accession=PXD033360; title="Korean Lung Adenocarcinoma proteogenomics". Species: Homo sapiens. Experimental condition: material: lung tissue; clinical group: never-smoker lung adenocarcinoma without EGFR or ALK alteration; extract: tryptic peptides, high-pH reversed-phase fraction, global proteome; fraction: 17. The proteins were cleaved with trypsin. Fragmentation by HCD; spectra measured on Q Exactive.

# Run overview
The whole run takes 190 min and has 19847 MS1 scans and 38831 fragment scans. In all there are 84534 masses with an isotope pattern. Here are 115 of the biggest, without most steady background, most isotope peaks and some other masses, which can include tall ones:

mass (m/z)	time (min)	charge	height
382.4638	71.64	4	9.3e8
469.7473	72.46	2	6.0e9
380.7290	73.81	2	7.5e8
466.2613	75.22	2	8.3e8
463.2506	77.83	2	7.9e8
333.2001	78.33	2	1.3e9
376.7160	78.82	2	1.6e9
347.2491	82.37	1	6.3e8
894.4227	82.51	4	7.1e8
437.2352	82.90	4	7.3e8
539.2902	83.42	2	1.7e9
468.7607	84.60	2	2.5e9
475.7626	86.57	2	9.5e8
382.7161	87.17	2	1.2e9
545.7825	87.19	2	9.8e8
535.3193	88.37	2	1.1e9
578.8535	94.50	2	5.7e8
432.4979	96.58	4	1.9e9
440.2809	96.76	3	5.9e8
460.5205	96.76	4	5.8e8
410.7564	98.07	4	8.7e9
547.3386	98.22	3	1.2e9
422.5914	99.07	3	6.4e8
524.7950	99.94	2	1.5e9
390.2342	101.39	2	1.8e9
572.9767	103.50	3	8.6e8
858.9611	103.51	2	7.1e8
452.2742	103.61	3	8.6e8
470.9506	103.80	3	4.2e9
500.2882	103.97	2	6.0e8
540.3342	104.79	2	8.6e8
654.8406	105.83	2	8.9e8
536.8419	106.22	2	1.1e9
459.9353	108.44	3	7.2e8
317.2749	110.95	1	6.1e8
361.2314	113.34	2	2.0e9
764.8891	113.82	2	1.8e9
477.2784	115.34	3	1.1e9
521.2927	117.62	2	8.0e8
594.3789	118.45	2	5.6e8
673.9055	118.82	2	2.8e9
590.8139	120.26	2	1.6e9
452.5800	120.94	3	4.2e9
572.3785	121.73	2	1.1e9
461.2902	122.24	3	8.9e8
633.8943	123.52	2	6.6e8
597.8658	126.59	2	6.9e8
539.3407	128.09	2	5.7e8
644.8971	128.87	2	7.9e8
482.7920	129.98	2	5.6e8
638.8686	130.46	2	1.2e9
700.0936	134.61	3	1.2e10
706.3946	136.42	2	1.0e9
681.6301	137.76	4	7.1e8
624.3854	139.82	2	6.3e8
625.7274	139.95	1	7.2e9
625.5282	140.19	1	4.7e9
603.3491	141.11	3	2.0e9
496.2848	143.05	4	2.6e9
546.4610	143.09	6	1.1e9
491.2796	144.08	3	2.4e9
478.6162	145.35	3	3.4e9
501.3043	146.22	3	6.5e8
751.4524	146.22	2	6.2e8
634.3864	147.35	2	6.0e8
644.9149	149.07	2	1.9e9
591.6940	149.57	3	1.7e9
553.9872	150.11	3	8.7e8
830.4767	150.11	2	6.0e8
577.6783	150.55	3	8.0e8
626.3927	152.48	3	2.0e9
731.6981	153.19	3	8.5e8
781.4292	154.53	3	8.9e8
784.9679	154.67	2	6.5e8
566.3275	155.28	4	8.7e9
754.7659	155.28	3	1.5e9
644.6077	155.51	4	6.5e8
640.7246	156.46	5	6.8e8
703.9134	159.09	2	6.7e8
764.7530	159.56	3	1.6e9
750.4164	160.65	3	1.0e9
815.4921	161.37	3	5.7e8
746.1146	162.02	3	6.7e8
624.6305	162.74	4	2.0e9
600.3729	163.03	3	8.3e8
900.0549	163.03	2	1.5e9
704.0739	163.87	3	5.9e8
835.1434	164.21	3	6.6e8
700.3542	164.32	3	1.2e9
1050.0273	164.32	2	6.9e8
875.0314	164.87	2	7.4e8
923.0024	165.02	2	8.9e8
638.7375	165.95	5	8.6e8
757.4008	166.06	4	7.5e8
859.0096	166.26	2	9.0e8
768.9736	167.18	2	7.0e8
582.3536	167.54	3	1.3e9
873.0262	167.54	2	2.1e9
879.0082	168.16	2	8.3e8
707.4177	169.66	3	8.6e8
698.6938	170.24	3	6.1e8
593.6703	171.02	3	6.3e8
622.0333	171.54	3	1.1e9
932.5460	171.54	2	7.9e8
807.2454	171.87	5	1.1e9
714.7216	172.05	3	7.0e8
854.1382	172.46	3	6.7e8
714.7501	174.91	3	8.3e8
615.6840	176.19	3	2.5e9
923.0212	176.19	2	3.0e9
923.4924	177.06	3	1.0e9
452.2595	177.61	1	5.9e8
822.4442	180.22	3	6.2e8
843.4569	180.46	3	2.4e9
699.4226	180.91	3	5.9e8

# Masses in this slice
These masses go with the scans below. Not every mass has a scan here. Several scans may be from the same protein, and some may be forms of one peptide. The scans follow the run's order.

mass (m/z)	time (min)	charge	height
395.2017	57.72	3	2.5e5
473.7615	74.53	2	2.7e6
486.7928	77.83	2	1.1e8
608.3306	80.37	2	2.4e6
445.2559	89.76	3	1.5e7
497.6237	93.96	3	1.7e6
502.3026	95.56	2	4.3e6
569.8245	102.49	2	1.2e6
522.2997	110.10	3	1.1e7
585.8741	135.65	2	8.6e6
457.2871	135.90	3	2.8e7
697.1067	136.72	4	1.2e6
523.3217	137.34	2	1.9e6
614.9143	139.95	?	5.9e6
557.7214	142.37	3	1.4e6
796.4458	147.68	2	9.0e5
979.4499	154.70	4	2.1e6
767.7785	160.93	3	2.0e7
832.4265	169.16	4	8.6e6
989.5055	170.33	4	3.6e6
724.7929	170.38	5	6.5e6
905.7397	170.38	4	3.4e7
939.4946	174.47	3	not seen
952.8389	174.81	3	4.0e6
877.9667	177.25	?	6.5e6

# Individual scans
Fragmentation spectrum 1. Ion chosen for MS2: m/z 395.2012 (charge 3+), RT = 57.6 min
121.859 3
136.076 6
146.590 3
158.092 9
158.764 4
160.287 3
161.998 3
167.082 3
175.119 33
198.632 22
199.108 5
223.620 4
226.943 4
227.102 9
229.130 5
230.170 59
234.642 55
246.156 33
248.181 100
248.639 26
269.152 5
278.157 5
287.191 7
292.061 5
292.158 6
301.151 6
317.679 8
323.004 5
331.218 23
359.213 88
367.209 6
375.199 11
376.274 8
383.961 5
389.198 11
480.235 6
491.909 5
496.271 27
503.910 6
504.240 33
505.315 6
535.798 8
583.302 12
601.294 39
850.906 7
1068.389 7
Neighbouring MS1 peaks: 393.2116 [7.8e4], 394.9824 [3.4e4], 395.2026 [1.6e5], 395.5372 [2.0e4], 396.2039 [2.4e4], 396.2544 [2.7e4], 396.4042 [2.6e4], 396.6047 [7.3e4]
Assignments: 175.119 = y1, 246.156 = y2, 375.199 = y3, 504.240 = y4, 601.294 = y5, 301.151 = y5++, 359.213 = b1, 496.271 = b2, 248.639 = b2++, 583.302 = b3, 292.158 = b3++, 158.092 = y1-NH3, 229.130 = y2-NH3, 331.218 = a1, 389.198 = precursor-H2O+++, 199.108 = internal-PE-CO, 227.102 = internal-PE, 230.170 = cleaved tag
Best hit: [TMT6plex]-EHSPEEAR
Conf.: 99%
Protein: AP-5 complex subunit beta-1 (AP5B1, Q2VPB7)

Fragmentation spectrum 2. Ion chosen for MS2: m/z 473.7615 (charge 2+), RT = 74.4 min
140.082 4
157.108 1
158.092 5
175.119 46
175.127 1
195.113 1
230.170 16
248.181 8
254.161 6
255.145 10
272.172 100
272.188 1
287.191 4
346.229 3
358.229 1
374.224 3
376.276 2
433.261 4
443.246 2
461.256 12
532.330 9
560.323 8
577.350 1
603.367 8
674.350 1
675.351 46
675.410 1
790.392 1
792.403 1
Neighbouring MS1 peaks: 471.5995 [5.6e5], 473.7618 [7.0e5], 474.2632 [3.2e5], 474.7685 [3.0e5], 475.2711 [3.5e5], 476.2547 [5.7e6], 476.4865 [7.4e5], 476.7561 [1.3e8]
Assignments: 175.119 = y1, 272.172 = y2, 287.191 = b1, 374.224 = b2, 461.256 = b3, 560.323 = b4, 675.351 = b5, 157.108 = y1-H2O, 158.092 = y1-NH3, 254.161 = y2-H2O, 255.145 = y2-NH3, 443.246 = b3-H2O, 346.229 = a2, 433.261 = a3, 532.330 = a4, 230.170 = cleaved tag
Best hit: [TMT6plex]-GSSVDPR
Conf.: 98%
Protein: F-box only protein 22 (FBXO22, Q8NEZ5)

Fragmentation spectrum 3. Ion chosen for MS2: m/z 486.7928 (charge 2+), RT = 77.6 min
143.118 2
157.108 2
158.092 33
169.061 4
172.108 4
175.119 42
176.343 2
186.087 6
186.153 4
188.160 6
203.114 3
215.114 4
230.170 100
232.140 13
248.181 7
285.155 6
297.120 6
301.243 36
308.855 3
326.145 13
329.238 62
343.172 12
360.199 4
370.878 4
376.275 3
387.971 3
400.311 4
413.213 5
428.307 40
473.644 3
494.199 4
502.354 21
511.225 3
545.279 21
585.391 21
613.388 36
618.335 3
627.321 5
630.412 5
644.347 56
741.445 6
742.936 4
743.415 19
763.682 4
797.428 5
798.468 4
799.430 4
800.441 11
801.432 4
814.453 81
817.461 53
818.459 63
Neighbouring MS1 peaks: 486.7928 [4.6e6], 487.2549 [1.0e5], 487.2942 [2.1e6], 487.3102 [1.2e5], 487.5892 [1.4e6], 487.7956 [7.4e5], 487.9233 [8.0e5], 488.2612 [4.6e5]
Assignments: 175.119 = y1, 232.140 = y2, 360.199 = y3, 545.279 = y5, 644.347 = y6, 329.238 = b1, 428.307 = b2, 613.388 = b4, 741.445 = b5, 798.468 = b6, 157.108 = y1-H2O, 158.092 = y1-NH3, 215.114 = y2-NH3, 343.172 = y3-NH3, 627.321 = y6-NH3, 301.243 = a1, 400.311 = a2, 585.391 = a4, 186.087 = internal-GQ, 285.155 = internal-VGQ, 413.213 = internal-VGQQ, 230.170 = cleaved tag
Best hit: [TMT6plex]-VVGQQGR
Conf.: 95%
Protein: Tripeptidyl-peptidase 1 (TPP1, O14773)

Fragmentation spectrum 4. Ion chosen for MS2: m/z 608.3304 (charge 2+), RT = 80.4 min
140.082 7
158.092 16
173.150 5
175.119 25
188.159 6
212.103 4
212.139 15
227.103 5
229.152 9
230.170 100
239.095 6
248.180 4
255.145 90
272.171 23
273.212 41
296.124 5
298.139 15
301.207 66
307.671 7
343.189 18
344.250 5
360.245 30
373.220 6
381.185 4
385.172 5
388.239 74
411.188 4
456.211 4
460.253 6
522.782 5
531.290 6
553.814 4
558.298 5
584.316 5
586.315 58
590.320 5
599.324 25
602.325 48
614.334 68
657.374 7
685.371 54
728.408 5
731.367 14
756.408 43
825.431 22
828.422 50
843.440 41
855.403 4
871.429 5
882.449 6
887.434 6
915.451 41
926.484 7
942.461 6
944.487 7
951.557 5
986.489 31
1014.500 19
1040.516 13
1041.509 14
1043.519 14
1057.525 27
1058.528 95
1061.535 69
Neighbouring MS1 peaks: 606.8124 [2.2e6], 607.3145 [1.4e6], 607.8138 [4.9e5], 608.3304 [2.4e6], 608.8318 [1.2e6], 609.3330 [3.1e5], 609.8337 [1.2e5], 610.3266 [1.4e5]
Assignments: 175.119 = y1, 272.171 = y2, 373.220 = y3, 460.253 = y4, 531.290 = y5, 602.325 = y6, 731.367 = y7, 828.422 = y8, 915.451 = y9, 301.207 = b1, 388.239 = b2, 614.334 = b4, 685.371 = b5, 756.408 = b6, 843.440 = b7, 944.487 = b8, 158.092 = y1-NH3, 255.145 = y2-NH3, 584.316 = y6-H2O, 825.431 = b7-H2O, 926.484 = b8-H2O, 273.212 = a1, 360.245 = a2, 657.374 = a5, 728.408 = a6, 599.324 = precursor-H2O++, 227.103 = internal-PE, 298.139 = internal-PEA, 385.172 = internal-SPEA, 456.211 = internal-PEAAS, 230.170 = cleaved tag
Best hit: [TMT6plex]-ASPEAASTPR
Conf.: 99%
Protein: Protein PML (PML, P29590)

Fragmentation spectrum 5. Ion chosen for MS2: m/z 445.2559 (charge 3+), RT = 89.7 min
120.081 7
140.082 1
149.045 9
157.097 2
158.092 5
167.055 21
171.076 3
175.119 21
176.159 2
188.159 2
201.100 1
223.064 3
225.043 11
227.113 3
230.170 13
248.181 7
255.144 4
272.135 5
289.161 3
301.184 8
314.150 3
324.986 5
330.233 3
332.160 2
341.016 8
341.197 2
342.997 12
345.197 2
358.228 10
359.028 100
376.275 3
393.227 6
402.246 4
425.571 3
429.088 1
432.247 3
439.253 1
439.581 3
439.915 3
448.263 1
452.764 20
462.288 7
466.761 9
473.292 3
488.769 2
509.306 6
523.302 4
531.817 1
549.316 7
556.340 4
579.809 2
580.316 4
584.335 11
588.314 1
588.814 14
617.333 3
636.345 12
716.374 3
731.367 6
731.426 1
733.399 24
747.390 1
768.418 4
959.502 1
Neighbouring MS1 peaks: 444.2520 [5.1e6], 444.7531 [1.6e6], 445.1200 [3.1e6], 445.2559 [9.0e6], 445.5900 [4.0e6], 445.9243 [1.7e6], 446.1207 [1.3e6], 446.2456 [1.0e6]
Assignments: 175.119 = y1, 289.161 = y2, 402.246 = y3, 549.316 = y4, 636.345 = y5, 733.399 = y6, 488.769 = y8++, 358.228 = b1, 301.184 = b3++, 393.227 = b5++, 466.761 = b6++, 523.302 = b7++, 158.092 = y1-NH3, 272.135 = y2-NH3, 716.374 = y6-NH3, 959.502 = y8-NH3, 584.335 = b3-NH3, 341.197 = b4-NH3++, 768.418 = b5-NH3, 330.233 = a1, 439.253 = precursor-H2O+++, 439.581 = precursor-NH3+++, 314.150 = internal-PSF-H2O, 332.160 = internal-PSF, 120.081 = immonium F, 230.170 = cleaved tag, 439.915 = precursor-NH3+++ M+1
Best hit: [TMT6plex]-QSRPSFINR
Conf.: 99%
Protein: Tumor protein p63-regulated gene 1-like protein (TPRG1L, Q5T0D9)

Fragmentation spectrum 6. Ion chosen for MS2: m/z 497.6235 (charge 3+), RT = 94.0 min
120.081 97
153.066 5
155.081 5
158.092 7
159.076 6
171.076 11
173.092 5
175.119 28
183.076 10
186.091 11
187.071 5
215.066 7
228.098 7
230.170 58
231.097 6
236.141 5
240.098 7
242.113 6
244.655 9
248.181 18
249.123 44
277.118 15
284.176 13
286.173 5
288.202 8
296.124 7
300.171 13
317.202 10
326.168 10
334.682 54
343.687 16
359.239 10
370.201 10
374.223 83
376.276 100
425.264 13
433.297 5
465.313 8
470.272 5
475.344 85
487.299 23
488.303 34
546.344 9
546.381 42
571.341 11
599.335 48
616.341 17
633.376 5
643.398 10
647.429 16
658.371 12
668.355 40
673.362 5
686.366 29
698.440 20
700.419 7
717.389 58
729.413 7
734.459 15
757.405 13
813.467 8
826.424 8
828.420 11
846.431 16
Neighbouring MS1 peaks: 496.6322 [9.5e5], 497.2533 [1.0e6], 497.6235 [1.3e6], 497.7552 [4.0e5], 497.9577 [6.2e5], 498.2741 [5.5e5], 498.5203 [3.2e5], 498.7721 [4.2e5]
Assignments: 376.276 = y1, 475.344 = y2, 546.381 = y3, 647.429 = y4, 734.459 = y5, 317.202 = b1, 374.223 = b2, 599.335 = b4, 686.366 = b5, 757.405 = b6, 668.355 = b5-H2O, 826.424 = b7-H2O, 571.341 = a4, 658.371 = a5, 729.413 = a6, 230.170 = cleaved tag
Best hit: [TMT6plex]-SGPQSASTAVK[TMT6plex]
Conf.: 99%
Protein: Death-inducer obliterator 1 (DIDO1, Q9BTC0)

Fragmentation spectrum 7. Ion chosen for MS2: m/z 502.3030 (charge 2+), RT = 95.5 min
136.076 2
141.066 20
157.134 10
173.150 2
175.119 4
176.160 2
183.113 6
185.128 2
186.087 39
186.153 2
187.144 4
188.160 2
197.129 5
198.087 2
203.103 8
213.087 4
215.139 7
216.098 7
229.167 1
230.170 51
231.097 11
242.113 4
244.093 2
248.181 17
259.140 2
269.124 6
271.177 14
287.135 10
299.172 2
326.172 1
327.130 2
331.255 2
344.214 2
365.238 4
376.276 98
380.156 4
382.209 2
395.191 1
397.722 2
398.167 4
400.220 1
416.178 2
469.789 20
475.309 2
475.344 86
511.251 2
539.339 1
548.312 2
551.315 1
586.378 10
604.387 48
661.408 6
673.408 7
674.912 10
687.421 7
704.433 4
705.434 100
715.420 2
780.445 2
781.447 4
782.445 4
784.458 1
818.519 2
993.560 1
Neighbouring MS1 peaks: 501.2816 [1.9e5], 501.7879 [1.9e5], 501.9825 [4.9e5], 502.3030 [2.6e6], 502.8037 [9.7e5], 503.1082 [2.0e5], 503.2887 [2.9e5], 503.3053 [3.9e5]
Assignments: 376.276 = y1, 475.344 = y2, 604.387 = y3, 705.434 = y4, 818.519 = y5, 186.087 = b3, 299.172 = b4, 400.220 = b5, 586.378 = y3-H2O, 687.421 = y4-H2O, 344.214 = y4-H2O++, 382.209 = b5-H2O, 511.251 = b6-H2O, 271.177 = a4, 157.134 = internal-AI-CO, 185.128 = internal-AI, 187.144 = internal-IT-CO, 197.129 = internal-IT-H2O, 203.103 = internal-TE-CO, 213.087 = internal-TE-H2O, 215.139 = internal-IT, 231.097 = internal-TE, 230.170 = cleaved tag
Best hit: GGAITEVK[TMT6plex]
Conf.: 99%
Protein: Ubiquitin-like modifier-activating enzyme 7 (UBA7, P41226)

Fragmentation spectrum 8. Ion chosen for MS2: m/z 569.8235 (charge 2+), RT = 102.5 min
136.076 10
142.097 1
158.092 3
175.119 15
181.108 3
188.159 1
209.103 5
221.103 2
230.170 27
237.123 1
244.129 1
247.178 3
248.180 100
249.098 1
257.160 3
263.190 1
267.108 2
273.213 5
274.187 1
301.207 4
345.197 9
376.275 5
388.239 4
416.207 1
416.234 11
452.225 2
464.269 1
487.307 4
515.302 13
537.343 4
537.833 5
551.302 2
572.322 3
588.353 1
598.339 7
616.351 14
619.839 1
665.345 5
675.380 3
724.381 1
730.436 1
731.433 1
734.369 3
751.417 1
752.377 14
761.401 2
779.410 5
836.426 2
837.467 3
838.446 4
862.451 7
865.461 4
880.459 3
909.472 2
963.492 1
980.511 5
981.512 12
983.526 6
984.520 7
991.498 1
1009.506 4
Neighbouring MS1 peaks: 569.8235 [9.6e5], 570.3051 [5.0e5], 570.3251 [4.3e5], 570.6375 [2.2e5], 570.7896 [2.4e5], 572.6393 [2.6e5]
Assignments: 175.119 = y1, 274.187 = y2, 675.380 = y6, 838.446 = y7, 301.207 = b1, 464.269 = b2, 551.302 = b3, 665.345 = b4, 752.377 = b5, 865.461 = b6, 158.092 = y1-NH3, 257.160 = y2-NH3, 734.369 = b5-H2O, 273.213 = a1, 724.381 = a5, 837.467 = a6, 136.076 = immonium Y, 230.170 = cleaved tag
Best hit: [TMT6plex]-AYSNSIVR
Conf.: 99%
Protein: WD repeat-containing protein 13 (WDR13, Q9H1Z4)

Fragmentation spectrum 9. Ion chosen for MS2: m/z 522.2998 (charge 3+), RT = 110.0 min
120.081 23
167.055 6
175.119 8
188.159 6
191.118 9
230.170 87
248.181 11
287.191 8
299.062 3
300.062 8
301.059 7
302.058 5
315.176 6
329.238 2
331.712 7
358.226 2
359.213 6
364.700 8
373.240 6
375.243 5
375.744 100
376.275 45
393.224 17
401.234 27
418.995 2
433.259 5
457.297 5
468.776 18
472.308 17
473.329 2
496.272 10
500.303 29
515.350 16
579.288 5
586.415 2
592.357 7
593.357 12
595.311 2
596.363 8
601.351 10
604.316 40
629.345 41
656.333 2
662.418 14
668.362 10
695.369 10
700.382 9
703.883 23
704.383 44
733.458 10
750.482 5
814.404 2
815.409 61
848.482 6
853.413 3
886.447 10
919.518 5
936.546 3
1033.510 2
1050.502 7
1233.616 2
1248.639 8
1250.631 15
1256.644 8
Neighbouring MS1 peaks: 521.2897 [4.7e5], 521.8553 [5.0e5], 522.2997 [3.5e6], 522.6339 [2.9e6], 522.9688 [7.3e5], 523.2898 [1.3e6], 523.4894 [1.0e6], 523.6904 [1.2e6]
Assignments: 376.275 = y1, 750.482 = y4, 375.744 = y4++, 433.259 = y5++, 936.546 = y6, 468.776 = y6++, 287.191 = b1, 401.234 = b2, 500.303 = b3, 629.345 = b4, 700.382 = b5, 815.409 = b6, 886.447 = b7, 1033.510 = b8, 595.311 = b9++, 515.350 = y2-NH3, 662.418 = y3-NH3, 331.712 = y3-NH3++, 733.458 = y4-NH3, 848.482 = y5-NH3, 919.518 = y6-NH3, 373.240 = a2, 472.308 = a3, 601.351 = a4, 120.081 = immonium F, 230.170 = cleaved tag
Best hit: [TMT6plex]-GNVEADAFRK[TMT6plex]
Conf.: 99%
Protein: F-box only protein 22 (FBXO22, Q8NEZ5)

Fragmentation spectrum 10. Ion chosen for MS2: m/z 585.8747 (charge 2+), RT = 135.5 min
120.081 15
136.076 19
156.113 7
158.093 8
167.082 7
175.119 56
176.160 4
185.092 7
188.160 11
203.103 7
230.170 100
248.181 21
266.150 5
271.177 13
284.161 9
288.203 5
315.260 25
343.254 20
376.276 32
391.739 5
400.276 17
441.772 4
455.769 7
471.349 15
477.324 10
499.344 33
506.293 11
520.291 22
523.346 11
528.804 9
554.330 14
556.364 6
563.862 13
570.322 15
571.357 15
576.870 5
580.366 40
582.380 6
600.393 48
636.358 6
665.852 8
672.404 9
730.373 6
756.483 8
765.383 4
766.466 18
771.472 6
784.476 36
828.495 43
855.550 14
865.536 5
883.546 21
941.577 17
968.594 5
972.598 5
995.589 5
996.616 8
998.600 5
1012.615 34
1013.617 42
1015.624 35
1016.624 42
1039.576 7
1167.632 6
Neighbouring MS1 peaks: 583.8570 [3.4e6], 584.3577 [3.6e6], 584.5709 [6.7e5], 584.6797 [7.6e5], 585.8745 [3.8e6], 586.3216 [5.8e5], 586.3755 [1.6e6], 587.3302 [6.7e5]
Assignments: 175.119 = y1, 288.203 = y2, 571.357 = y5, 672.404 = y6, 771.472 = y7, 828.495 = y8, 343.254 = b1, 400.276 = b2, 499.344 = b3, 600.393 = b4, 784.476 = b6, 883.546 = b7, 158.093 = y1-NH3, 271.177 = y2-NH3, 554.330 = y5-NH3, 582.380 = b4-H2O, 766.466 = b6-H2O, 865.536 = b7-H2O, 315.260 = a1, 471.349 = a3, 756.483 = a6, 855.550 = a7, 576.870 = precursor-H2O++, 266.150 = internal-PSV-H2O, 284.161 = internal-PSV, 230.170 = cleaved tag
Best hit: [TMT6plex]-LGVTPSVIR
Conf.: 99%
Protein: Tripeptidyl-peptidase 1 (TPP1, O14773)

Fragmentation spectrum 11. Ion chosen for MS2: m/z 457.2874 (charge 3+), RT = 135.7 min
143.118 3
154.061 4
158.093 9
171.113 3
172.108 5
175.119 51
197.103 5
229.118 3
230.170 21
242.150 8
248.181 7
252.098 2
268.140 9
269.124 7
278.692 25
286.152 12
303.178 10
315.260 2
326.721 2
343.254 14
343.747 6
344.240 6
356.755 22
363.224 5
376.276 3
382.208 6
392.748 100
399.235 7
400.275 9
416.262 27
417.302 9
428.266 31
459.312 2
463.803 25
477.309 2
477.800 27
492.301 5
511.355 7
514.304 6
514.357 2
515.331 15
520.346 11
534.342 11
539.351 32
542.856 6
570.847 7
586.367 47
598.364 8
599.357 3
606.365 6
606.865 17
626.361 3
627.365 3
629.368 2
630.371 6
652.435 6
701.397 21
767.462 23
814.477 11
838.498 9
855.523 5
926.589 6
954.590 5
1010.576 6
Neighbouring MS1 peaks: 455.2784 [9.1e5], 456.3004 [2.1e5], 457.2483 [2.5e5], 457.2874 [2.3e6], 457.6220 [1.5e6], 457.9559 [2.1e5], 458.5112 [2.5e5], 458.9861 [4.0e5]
Assignments: 175.119 = y1, 303.178 = y2, 416.262 = y3, 515.331 = y4, 586.367 = y5, 701.397 = y6, 814.477 = y7, 514.304 = y9++, 343.254 = b1, 400.275 = b2, 278.692 = b3++, 392.748 = b5++, 855.523 = b6, 428.266 = b6++, 954.590 = b7, 477.800 = b7++, 534.342 = b8++, 158.093 = y1-NH3, 286.152 = y2-NH3, 399.235 = y3-NH3, 1010.576 = y9-NH3, 539.351 = b3-NH3, 652.435 = b4-NH3, 326.721 = b4-NH3++, 767.462 = b5-NH3, 838.498 = b6-NH3, 315.260 = a1, 143.118 = internal-AV-CO, 171.113 = internal-AV, 229.118 = internal-LD, 242.150 = internal-LQ, 230.170 = cleaved tag
Best hit: [TMT6plex]-LGRLDAVLQR
Conf.: 99%
Protein: Protein PML (PML, P29590)

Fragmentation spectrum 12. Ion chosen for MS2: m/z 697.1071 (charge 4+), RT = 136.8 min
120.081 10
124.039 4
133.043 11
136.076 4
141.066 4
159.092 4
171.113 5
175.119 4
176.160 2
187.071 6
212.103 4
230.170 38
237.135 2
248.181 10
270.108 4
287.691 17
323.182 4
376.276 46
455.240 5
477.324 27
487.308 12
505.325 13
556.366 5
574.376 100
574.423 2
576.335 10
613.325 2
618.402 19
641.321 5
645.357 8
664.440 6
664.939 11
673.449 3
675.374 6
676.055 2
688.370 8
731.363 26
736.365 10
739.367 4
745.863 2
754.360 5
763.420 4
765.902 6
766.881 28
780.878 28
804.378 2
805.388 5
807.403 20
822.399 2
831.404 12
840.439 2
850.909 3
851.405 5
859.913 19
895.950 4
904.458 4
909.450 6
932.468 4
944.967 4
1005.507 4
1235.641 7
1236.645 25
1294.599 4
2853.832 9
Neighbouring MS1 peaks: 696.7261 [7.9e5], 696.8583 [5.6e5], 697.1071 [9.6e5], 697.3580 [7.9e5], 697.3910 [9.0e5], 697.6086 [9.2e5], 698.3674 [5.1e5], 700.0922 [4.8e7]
Assignments: 376.276 = y1, 477.324 = y2, 574.376 = y3, 287.691 = y3++, 673.449 = y4, 576.335 = b4, 736.365 = b5, 807.403 = b6, 904.458 = b7, 1005.507 = b8, 556.366 = y3-H2O, 932.468 = y15-H2O++, 120.081 = immonium F, 133.043 = immonium C(cam), 230.170 = cleaved tag
Best hit: [TMT6plex]-FGAAC[Carbamidomethyl]APTC[Carbamidomethyl]QM[Oxidation]LATGVAC[Carbamidomethyl]VPTK[TMT6plex]
Conf.: 90%
Protein: Mucin-6 (MUC6, Q6W4X9)

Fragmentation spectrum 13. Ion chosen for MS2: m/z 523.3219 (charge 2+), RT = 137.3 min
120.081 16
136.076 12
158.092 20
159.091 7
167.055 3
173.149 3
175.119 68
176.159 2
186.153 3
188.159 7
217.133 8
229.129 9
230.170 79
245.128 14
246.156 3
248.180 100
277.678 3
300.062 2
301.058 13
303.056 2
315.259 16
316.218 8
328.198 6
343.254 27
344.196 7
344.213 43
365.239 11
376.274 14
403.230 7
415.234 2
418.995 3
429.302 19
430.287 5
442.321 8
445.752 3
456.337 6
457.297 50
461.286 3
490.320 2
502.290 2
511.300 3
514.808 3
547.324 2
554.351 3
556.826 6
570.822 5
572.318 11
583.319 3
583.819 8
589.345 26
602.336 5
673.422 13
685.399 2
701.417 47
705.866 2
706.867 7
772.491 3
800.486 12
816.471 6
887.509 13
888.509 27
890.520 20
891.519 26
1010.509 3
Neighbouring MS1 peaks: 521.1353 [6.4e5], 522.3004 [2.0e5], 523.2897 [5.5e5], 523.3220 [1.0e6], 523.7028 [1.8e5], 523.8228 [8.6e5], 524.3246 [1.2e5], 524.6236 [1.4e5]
Assignments: 175.119 = y1, 246.156 = y2, 589.345 = y5, 344.213 = b1, 457.297 = b2, 554.351 = b3, 701.417 = b4, 800.486 = b5, 158.092 = y1-NH3, 229.129 = y2-NH3, 328.198 = y3-NH3, 572.318 = y5-NH3, 685.399 = y6-NH3, 316.218 = a1, 429.302 = a2, 673.422 = a4, 772.491 = a5, 514.808 = precursor-NH3++, 344.196 = internal-PFV, 415.234 = internal-PFVA, 120.081 = immonium F, 230.170 = cleaved tag
Best hit: [TMT6plex]-NLPFVAR
Conf.: 98%
Protein: Tuberin (TSC2, P49815)

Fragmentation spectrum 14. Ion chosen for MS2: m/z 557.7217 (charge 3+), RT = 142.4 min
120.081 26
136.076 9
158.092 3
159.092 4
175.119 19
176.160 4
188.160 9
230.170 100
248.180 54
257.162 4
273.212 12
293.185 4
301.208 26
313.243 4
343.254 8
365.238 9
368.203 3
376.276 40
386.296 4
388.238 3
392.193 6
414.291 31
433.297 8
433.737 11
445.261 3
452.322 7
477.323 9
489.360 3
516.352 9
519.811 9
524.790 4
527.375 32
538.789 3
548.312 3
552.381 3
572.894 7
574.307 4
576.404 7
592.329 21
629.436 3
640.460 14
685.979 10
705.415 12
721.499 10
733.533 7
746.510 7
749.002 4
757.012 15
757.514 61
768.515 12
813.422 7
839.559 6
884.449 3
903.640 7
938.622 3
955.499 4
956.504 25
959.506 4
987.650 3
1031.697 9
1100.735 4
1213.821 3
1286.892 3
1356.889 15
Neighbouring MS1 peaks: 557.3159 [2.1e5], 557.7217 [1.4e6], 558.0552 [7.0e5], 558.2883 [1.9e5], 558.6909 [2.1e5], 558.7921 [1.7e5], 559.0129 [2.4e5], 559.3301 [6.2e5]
Assignments: 376.276 = y1, 733.533 = y2, 903.640 = y4, 452.322 = y4++, 1031.697 = y5, 516.352 = y5++, 572.894 = y6++, 629.436 = y7++, 685.979 = y8++, 301.208 = b1, 414.291 = b2, 527.375 = b3, 640.460 = b4, 768.515 = b5, 839.559 = b6, 938.622 = b7, 273.212 = a1, 386.296 = a2, 230.170 = cleaved tag
Best hit: [TMT6plex]-ALLIQAVK[TMT6plex]K[TMT6plex]
Conf.: 99%
Protein: Tumor protein p63-regulated gene 1-like protein (TPRG1L, Q5T0D9)

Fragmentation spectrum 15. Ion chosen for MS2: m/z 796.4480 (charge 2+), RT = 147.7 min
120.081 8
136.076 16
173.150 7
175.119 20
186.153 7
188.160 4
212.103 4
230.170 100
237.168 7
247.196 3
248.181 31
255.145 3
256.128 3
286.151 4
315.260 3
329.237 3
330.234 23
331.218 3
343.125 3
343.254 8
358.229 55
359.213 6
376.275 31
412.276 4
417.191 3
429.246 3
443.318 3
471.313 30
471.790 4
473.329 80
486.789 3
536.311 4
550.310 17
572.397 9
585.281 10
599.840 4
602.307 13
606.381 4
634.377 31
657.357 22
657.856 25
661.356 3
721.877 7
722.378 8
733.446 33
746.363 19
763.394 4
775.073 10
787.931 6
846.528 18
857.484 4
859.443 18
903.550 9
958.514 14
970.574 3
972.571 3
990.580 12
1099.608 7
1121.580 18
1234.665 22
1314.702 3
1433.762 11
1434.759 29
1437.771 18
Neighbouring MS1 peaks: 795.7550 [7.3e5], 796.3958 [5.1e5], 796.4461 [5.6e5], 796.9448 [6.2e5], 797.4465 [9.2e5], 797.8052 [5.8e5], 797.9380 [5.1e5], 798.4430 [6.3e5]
Assignments: 175.119 = y1, 602.307 = y5, 746.363 = y7, 859.443 = y8, 958.514 = y9, 1121.580 = y10, 1234.665 = y11, 358.229 = b1, 471.313 = b2, 634.377 = b3, 733.446 = b4, 846.528 = b5, 903.550 = b6, 990.580 = b7, 286.151 = y2-NH3, 417.191 = y3-NH3, 585.281 = y5-NH3, 972.571 = b7-H2O, 330.234 = a1, 443.318 = a2, 606.381 = a3, 787.931 = precursor-NH3++, 256.128 = internal-SPA, 136.076 = immonium Y, 230.170 = cleaved tag
Best hit: [TMT6plex]-QLYVLGSPAMQR
Conf.: 99%
Protein: Ubiquitin-like modifier-activating enzyme 7 (UBA7, P41226)

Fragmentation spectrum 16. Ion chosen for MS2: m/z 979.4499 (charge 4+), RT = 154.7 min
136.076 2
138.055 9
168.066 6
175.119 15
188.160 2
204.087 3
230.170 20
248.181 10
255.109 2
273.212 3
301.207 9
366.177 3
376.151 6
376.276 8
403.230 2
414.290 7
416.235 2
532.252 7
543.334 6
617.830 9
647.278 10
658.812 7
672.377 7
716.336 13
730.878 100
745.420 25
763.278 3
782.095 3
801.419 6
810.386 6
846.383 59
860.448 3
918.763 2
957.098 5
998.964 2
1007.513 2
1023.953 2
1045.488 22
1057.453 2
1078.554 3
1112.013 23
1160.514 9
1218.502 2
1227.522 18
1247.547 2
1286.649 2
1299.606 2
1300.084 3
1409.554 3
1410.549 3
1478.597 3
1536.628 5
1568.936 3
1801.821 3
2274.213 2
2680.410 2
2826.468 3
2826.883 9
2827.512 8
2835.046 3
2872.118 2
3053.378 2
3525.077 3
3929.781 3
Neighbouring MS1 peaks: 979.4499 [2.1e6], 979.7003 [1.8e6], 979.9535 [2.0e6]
Assignments: 175.119 = y1, 403.230 = y3, 745.420 = y6, 860.448 = y7, 1007.513 = y8, 1078.554 = y9, 617.830 = y10++, 730.878 = y12++, 998.964 = y16++, 1112.013 = y18++, 918.763 = y22+++, 957.098 = y23+++, 301.207 = b1, 414.290 = b2, 543.334 = b3, 672.377 = b4, 801.419 = b5, 1045.488 = b7, 1160.514 = b8, 658.812 = b9++, 846.383 = b12++, 1023.953 = b15++, 1227.522 = b18++, 1218.502 = b18-H2O++, 273.212 = a1, 376.151 = internal-PYD, 532.252 = internal-DRPY, 716.336 = internal-PERAFD, 763.278 = internal-PEEEYD, 136.076 = immonium Y, 230.170 = cleaved tag
Best hit: [TMT6plex]-ALEEEEDDRPYDPEEEYDPERAFDTQLVER isolated at M+1
Conf.: 99%
Protein: Death-inducer obliterator 1 (DIDO1, Q9BTC0)

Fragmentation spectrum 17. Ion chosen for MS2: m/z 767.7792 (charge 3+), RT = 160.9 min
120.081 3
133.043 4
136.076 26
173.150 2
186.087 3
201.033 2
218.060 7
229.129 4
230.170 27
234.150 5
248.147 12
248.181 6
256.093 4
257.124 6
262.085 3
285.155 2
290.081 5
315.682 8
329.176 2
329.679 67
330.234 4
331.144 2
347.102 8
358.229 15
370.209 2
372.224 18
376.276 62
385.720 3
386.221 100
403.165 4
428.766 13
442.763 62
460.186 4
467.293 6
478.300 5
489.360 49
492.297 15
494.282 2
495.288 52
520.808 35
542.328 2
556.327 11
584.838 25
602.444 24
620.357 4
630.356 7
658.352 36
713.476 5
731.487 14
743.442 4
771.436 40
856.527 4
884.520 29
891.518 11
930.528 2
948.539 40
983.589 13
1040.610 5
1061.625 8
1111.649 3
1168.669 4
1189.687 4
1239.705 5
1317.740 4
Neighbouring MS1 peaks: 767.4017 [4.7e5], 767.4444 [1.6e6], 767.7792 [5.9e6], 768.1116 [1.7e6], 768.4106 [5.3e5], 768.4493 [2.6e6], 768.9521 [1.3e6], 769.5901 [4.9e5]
Assignments: 376.276 = y1, 489.360 = y2, 602.444 = y3, 731.487 = y4, 891.518 = y5, 948.539 = y6, 1061.625 = y7, 1189.687 = y9, 1317.740 = y11, 358.229 = b1, 495.288 = b2, 248.147 = b2++, 658.352 = b3, 329.679 = b3++, 771.436 = b4, 386.221 = b4++, 884.520 = b5, 442.763 = b5++, 983.589 = b6, 492.297 = b6++, 1040.610 = b7, 520.808 = b7++, 1111.649 = b8, 556.327 = b8++, 1168.669 = b9, 584.838 = b9++, 1239.705 = b10, 620.357 = b10++, 713.476 = y4-H2O, 930.528 = y6-H2O, 330.234 = a1, 467.293 = a2, 630.356 = a3, 743.442 = a4, 856.527 = a5, 186.087 = internal-GAG, 218.060 = internal-GC[Carbamidomethyl], 257.124 = internal-GAGA, 262.085 = internal-C[Carbamidomethyl]E-CO, 285.155 = internal-VGAG, 290.081 = internal-C[Carbamidomethyl]E, 331.144 = internal-IGC[Carbamidomethyl], 347.102 = internal-GC[Carbamidomethyl]E, 403.165 = internal-C[Carbamidomethyl]EL, 460.186 = internal-IGC[Carbamidomethyl]E, 133.043 = immonium C(cam), 136.076 = immonium Y, 230.170 = cleaved tag
Best hit: [TMT6plex]-QHYLLVGAGAIGC[Carbamidomethyl]ELLK[TMT6plex] isolated at M+1
Conf.: 99%
Protein: Ubiquitin-like modifier-activating enzyme 7 (UBA7, P41226)

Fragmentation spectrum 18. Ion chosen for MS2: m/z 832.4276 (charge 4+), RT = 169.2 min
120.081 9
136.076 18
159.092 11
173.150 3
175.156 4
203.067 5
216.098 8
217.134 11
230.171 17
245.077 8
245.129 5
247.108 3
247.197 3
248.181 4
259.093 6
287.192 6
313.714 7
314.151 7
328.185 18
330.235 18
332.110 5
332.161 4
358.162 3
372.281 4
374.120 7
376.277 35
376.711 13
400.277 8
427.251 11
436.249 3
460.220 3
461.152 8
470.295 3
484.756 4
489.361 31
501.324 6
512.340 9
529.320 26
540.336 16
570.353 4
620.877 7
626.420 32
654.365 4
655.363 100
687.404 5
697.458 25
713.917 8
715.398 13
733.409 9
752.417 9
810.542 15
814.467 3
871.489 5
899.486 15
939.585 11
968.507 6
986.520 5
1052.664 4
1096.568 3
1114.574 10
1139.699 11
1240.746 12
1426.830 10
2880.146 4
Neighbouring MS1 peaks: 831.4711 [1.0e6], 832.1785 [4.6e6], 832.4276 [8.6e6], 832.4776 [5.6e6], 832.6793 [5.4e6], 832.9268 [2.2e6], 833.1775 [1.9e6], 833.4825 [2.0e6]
Assignments: 376.277 = y1, 489.361 = y2, 626.420 = y3, 313.714 = y3++, 697.458 = y4, 810.542 = y5, 939.585 = y6, 470.295 = y6++, 1052.664 = y7, 1139.699 = y8, 570.353 = y8++, 1240.746 = y9, 620.877 = y9++, 1426.830 = y10, 713.917 = y10++, 427.251 = b2-CH4SO, 540.336 = b3-CH4SO, 655.363 = b4-CH4SO, 752.417 = b5-CH4SO, 899.486 = b6-CH4SO, 986.520 = b7-CH4SO, 1114.574 = b8-CH4SO, 314.151 = internal-PFS-H2O, 332.110 = internal-SDE, 332.161 = internal-PFS, 358.162 = internal-EEV, 374.120 = internal-DEE, 460.220 = internal-PFSQ, 461.152 = internal-SDEE, 120.081 = immonium F, 136.076 = immonium Y, 159.092 = immonium W, 230.171 = cleaved tag
Best hit: [TMT6plex]-M[Oxidation]NLDPFSQYSDEEVWTSLELAHLK[TMT6plex]
Conf.: 90%
Protein: Multidrug resistance-associated protein 1 (ABCC1, P33527)

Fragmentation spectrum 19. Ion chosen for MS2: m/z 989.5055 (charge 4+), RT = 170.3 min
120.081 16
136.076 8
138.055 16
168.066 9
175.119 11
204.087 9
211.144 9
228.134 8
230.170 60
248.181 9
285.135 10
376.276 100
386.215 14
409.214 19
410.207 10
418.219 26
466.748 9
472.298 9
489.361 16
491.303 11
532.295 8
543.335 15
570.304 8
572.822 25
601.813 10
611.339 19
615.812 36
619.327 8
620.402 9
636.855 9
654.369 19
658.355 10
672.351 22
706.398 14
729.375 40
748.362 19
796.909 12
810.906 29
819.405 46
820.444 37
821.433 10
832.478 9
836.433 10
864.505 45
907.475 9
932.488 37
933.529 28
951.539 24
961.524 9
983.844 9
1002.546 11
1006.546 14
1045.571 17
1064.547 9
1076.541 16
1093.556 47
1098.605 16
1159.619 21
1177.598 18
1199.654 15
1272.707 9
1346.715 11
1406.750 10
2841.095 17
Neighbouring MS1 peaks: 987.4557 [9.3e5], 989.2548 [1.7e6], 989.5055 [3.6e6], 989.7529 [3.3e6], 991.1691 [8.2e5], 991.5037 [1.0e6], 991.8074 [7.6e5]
Assignments: 376.276 = y1, 489.361 = y2, 620.402 = y3, 532.295 = b3, 619.327 = b4, 748.362 = b5, 819.405 = b6, 932.488 = b7, 1045.571 = b8, 1159.619 = b9, 1272.707 = b10, 1064.547 = b18++, 832.478 = y5-CH4SO, 961.524 = y6-CH4SO, 1177.598 = y8-CH4SO, 120.081 = immonium F, 230.170 = cleaved tag
Best hit: [TMT6plex]-SSQSEALLNITNN[Deamidated]GIHFAPLQTFTDEEM[Oxidation]MIK[TMT6plex]
Conf.: 45%
Other possibilities: [TMT6plex]-SSQSEALLNITNN[Deamidated]GIHFAP[Oxidation]LQTFTDEEMMIK[TMT6plex] (confidence 10%); [TMT6plex]-SSQSEALLNITNNGIHFAPLQTFTDEEM[Oxidation]MIK[TMT6plex] isolated at M+1 (confidence 10%); [TMT6plex]-SSQSEALLNITN[Deamidated]NGIHFAPLQTFTDEEM[Oxidation]MIK[TMT6plex] (confidence 5%)
Protein: Short/branched chain specific acyl-CoA dehydrogenase, mitochondrial (ACADSB, P45954), if the peptide is right

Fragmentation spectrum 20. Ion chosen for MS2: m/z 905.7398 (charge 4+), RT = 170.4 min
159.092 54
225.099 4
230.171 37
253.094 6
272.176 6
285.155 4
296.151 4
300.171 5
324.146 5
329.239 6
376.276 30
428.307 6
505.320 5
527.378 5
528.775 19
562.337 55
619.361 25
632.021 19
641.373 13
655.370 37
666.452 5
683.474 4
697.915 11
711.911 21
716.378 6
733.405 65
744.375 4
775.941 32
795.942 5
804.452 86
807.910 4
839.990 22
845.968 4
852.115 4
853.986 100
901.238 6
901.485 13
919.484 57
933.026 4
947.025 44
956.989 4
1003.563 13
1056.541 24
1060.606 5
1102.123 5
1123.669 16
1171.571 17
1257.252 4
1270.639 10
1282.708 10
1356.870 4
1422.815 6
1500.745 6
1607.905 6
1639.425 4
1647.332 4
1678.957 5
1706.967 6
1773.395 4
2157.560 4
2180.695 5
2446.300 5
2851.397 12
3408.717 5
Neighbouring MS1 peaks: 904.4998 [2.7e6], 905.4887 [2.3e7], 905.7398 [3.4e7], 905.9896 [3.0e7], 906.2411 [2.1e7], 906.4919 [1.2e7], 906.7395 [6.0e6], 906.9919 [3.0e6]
Assignments: 376.276 = y1, 505.320 = y2, 619.361 = y3, 733.405 = y4, 919.484 = y5, 1056.541 = y6, 528.775 = y6++, 1171.571 = y7, 1270.639 = y8, 956.989 = y13++, 329.239 = b1, 428.307 = b2, 527.378 = b3, 683.474 = b4, 1123.669 = b8, 562.337 = b8++, 655.370 = b10++, 1422.815 = b11, 711.911 = b11++, 775.941 = b12++, 1607.905 = b13, 804.452 = b13++, 1706.967 = b14, 853.986 = b14++, 947.025 = b15++, 1003.563 = b16++, 716.378 = y4-NH3, 666.452 = b4-NH3, 795.942 = b13-NH3++, 1102.123 = b18-NH3++, 901.238 = precursor-NH3++++, 225.099 = internal-DH-CO, 253.094 = internal-DH, 272.176 = internal-WL-CO, 285.155 = internal-QGV, 296.151 = internal-HW-CO, 300.171 = internal-WL, 324.146 = internal-HW, 159.092 = immonium W, 230.171 = cleaved tag, 901.485 = precursor-NH3++++ M+1
Best hit: [TMT6plex]-VVVRPVEDGEIQGVWLLTEVDHWNNEK[TMT6plex] isolated at M+1
Conf.: 99%
Protein: Tumor protein p63-regulated gene 1-like protein (TPRG1L, Q5T0D9)

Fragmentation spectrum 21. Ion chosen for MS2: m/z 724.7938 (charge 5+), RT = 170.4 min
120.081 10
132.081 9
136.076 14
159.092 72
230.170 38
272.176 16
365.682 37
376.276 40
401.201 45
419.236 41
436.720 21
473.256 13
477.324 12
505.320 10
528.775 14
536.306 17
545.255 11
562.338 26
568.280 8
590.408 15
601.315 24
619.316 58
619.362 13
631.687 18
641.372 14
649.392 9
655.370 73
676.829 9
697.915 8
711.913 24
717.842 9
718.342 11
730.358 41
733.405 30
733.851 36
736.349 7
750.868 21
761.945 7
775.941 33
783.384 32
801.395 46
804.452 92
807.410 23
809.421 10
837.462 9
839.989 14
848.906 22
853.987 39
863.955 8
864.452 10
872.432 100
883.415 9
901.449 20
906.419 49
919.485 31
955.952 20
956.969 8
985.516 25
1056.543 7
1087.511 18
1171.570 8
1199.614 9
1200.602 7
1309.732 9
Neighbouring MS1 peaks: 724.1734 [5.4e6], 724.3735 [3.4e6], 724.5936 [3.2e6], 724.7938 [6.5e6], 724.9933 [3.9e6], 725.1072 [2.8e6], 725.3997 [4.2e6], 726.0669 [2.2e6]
Assignments: 376.276 = y1, 505.320 = y2, 619.362 = y3, 733.405 = y4, 919.485 = y5, 1056.543 = y6, 528.775 = y6++, 1171.570 = y7, 750.868 = y10++, 807.410 = y11++, 863.955 = y12++, 619.316 = y24^5, 562.338 = b8++, 1309.732 = b10, 655.370 = b10++, 711.913 = b11++, 775.941 = b12++, 804.452 = b13++, 853.987 = b14++, 159.092 = immonium W, 230.170 = cleaved tag, 864.452 = y12++ M+1
Best hit: [TMT6plex]-VVVRPVEDGEIQGVWLLTEVDHWNNEK[TMT6plex] isolated at M+1
Conf.: 99%
Protein: Tumor protein p63-regulated gene 1-like protein (TPRG1L, Q5T0D9)

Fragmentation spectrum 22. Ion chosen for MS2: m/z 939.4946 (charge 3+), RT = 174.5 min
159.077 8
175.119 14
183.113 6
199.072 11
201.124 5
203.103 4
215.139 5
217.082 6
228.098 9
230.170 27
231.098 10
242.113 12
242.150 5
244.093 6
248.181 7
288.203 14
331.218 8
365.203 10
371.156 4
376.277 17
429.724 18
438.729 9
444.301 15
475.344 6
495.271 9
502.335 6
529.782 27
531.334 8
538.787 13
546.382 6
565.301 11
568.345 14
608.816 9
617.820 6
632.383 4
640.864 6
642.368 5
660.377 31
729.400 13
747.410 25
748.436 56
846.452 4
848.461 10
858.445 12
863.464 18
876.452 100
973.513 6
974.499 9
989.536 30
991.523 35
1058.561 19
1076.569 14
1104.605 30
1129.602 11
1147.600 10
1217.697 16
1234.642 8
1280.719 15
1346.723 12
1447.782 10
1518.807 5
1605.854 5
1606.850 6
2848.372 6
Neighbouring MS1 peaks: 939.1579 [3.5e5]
Assignments: 175.119 = y1, 288.203 = y2, 502.335 = y4, 331.218 = b1, 444.301 = b2, 531.334 = b3, 660.377 = b4, 747.410 = b5, 876.452 = b6, 989.536 = b7, 1076.569 = b8, 1147.600 = b9, 1234.642 = b10, 748.436 = y6-CH4SO, 863.464 = y7-CH4SO, 991.523 = y8-CH4SO, 1104.605 = y9-CH4SO, 1217.697 = y10-CH4SO, 1447.782 = y12-CH4SO, 1518.807 = y13-CH4SO, 1605.854 = y14-CH4SO, 642.368 = b4-H2O, 729.400 = b5-H2O, 858.445 = b6-H2O, 1058.561 = b8-H2O, 1129.602 = b9-H2O, 632.383 = a4, 848.461 = a6, 230.170 = cleaved tag, 1606.850 = y14-CH4SO M+1
Best hit: [TMT6plex]-TISESELSASATELLQDYM[Oxidation]LTLR
Conf.: 90%
Protein: Cerebral cavernous malformations 2 protein (CCM2, Q9BSQ5)

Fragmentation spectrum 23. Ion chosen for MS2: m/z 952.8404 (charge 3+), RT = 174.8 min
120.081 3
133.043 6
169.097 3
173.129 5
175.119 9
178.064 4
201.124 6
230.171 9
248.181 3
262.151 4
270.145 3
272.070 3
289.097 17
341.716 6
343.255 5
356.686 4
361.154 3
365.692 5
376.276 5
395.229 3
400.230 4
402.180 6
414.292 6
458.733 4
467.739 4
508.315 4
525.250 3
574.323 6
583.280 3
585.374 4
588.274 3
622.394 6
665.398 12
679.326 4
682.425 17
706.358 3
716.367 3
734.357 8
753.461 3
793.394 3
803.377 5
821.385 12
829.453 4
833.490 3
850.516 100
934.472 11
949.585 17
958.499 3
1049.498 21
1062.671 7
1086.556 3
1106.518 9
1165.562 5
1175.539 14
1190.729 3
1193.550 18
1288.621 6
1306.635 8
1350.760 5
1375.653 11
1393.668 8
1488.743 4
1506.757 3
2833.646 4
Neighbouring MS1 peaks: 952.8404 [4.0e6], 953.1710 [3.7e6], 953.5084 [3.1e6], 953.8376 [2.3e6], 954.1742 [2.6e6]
Assignments: 175.119 = y1, 585.374 = y5, 682.425 = y6, 341.716 = y6++, 753.461 = y7, 850.516 = y8, 949.585 = y9, 1062.671 = y10, 1190.729 = y11, 1350.760 = y12, 343.255 = b1, 414.292 = b2, 574.323 = b3, 734.357 = b4, 821.385 = b5, 934.472 = b6, 1049.498 = b7, 1106.518 = b8, 1193.550 = b9, 1306.635 = b10, 1393.668 = b11, 1506.757 = b12, 665.398 = y6-NH3, 833.490 = y8-NH3, 803.377 = b5-H2O, 1175.539 = b9-H2O, 1288.621 = b10-H2O, 1375.653 = b11-H2O, 1488.743 = b12-H2O, 706.358 = a4, 793.394 = a5, 1165.562 = a9, 169.097 = internal-PA, 173.129 = internal-SL-CO, 201.124 = internal-SL, 289.097 = internal-C[Carbamidomethyl]Q, 361.154 = internal-C[Carbamidomethyl]SL, 395.229 = internal-PPTV, 402.180 = internal-LC[Carbamidomethyl]Q, 508.315 = internal-PPTVL, 133.043 = immonium C(cam), 230.171 = cleaved tag
Best hit: [TMT6plex]-LAC[Carbamidomethyl]C[Carbamidomethyl]SLDGSISLC[Carbamidomethyl]QLVPAPPTVLR
Conf.: 99%
Protein: WD repeat-containing protein 13 (WDR13, Q9H1Z4)
Looks chimeric with: [TMT6plex]-EVEELEQLTQQLM[Oxidation]QDMEHPQR, charge 3, m/z 952.79; its peaks: 400.230 = y3, 716.367 = b4, 829.453 = b5, 958.499 = b6, 1086.556 = b7

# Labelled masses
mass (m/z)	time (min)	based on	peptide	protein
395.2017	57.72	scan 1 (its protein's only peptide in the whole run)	[TMT6plex]-EHSPEEAR	AP5B1 (rests on one peptide)
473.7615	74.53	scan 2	[TMT6plex]-GSSVDPR	FBXO22
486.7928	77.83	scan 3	[TMT6plex]-VVGQQGR	TPP1
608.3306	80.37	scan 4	[TMT6plex]-ASPEAASTPR	PML
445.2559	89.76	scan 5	[TMT6plex]-QSRPSFINR	TPRG1L
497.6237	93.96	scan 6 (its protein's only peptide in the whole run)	[TMT6plex]-SGPQSASTAVK[TMT6plex]	DIDO1 (rests on one peptide)
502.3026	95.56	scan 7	GGAITEVK[TMT6plex]	UBA7
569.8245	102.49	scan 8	[TMT6plex]-AYSNSIVR	WDR13
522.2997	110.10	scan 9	[TMT6plex]-GNVEADAFRK[TMT6plex]	FBXO22
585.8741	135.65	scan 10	[TMT6plex]-LGVTPSVIR	TPP1
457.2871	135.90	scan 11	[TMT6plex]-LGRLDAVLQR	PML
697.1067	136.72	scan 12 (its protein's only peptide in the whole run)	[TMT6plex]-FGAAC[Carbamidomethyl]APTC[Carbamidomethyl]QM[Oxidation]LATGVAC[Carbamidomethyl]VPTK[TMT6plex]	MUC6 (rests on one peptide)
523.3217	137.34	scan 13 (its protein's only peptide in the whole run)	[TMT6plex]-NLPFVAR	TSC2 (rests on one peptide)
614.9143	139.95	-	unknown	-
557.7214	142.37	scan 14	[TMT6plex]-ALLIQAVK[TMT6plex]K[TMT6plex]	TPRG1L
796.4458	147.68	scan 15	[TMT6plex]-QLYVLGSPAMQR	UBA7
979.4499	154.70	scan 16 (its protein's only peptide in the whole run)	[TMT6plex]-ALEEEEDDRPYDPEEEYDPERAFDTQLVER isolated at M+1	DIDO1 (rests on one peptide)
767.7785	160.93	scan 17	[TMT6plex]-QHYLLVGAGAIGC[Carbamidomethyl]ELLK[TMT6plex] isolated at M+1	UBA7
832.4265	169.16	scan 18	[TMT6plex]-M[Oxidation]NLDPFSQYSDEEVWTSLELAHLK[TMT6plex]	ABCC1
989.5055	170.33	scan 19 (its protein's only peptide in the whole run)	[TMT6plex]-SSQSEALLNITNN[Deamidated]GIHFAPLQTFTDEEM[Oxidation]MIK[TMT6plex] (only a guess)	ACADSB, if the peptide is right (rests on one peptide)
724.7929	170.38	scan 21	[TMT6plex]-VVVRPVEDGEIQGVWLLTEVDHWNNEK[TMT6plex] isolated at M+1	TPRG1L
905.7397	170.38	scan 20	[TMT6plex]-VVVRPVEDGEIQGVWLLTEVDHWNNEK[TMT6plex] isolated at M+1	TPRG1L
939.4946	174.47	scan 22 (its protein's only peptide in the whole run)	[TMT6plex]-TISESELSASATELLQDYM[Oxidation]LTLR	CCM2 (rests on one peptide)
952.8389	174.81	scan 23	[TMT6plex]-LAC[Carbamidomethyl]C[Carbamidomethyl]SLDGSISLC[Carbamidomethyl]QLVPAPPTVLR	WDR13
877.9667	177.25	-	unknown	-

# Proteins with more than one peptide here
- Scans 2 and 9: 2 peptides of F-box only protein 22 (FBXO22, Q8NEZ5). These scans cover residues 12-18 and 338-347 of its 403 residues.
- Scans 3 and 10: 2 peptides of Tripeptidyl-peptidase 1 (TPP1, O14773). These scans cover residues 198-206 and 260-266 of its 563 residues.
- Scans 4 and 11: 2 peptides of Protein PML (PML, P29590). These scans cover residues 316-325 and 402-411 of its 882 residues.
- Scans 5, 14, 20 and 21: 3 peptides of Tumor protein p63-regulated gene 1-like protein (TPRG1L, Q5T0D9). These scans cover residues 80-106, 170-178 and 214-222 of its 272 residues.
- Scans 6 and 16: 2 peptides of Death-inducer obliterator 1 (DIDO1, Q9BTC0). These scans cover residues 123-133 and 1375-1404 of its 2240 residues.
- Scans 7, 15 and 17: 3 peptides of Ubiquitin-like modifier-activating enzyme 7 (UBA7, P41226). These scans cover residues 18-29, 250-257 and 433-449 of its 1012 residues.
- Scans 8 and 23: 2 peptides of WD repeat-containing protein 13 (WDR13, Q9H1Z4). These scans cover residues 77-84 and 188-211 of its 485 residues.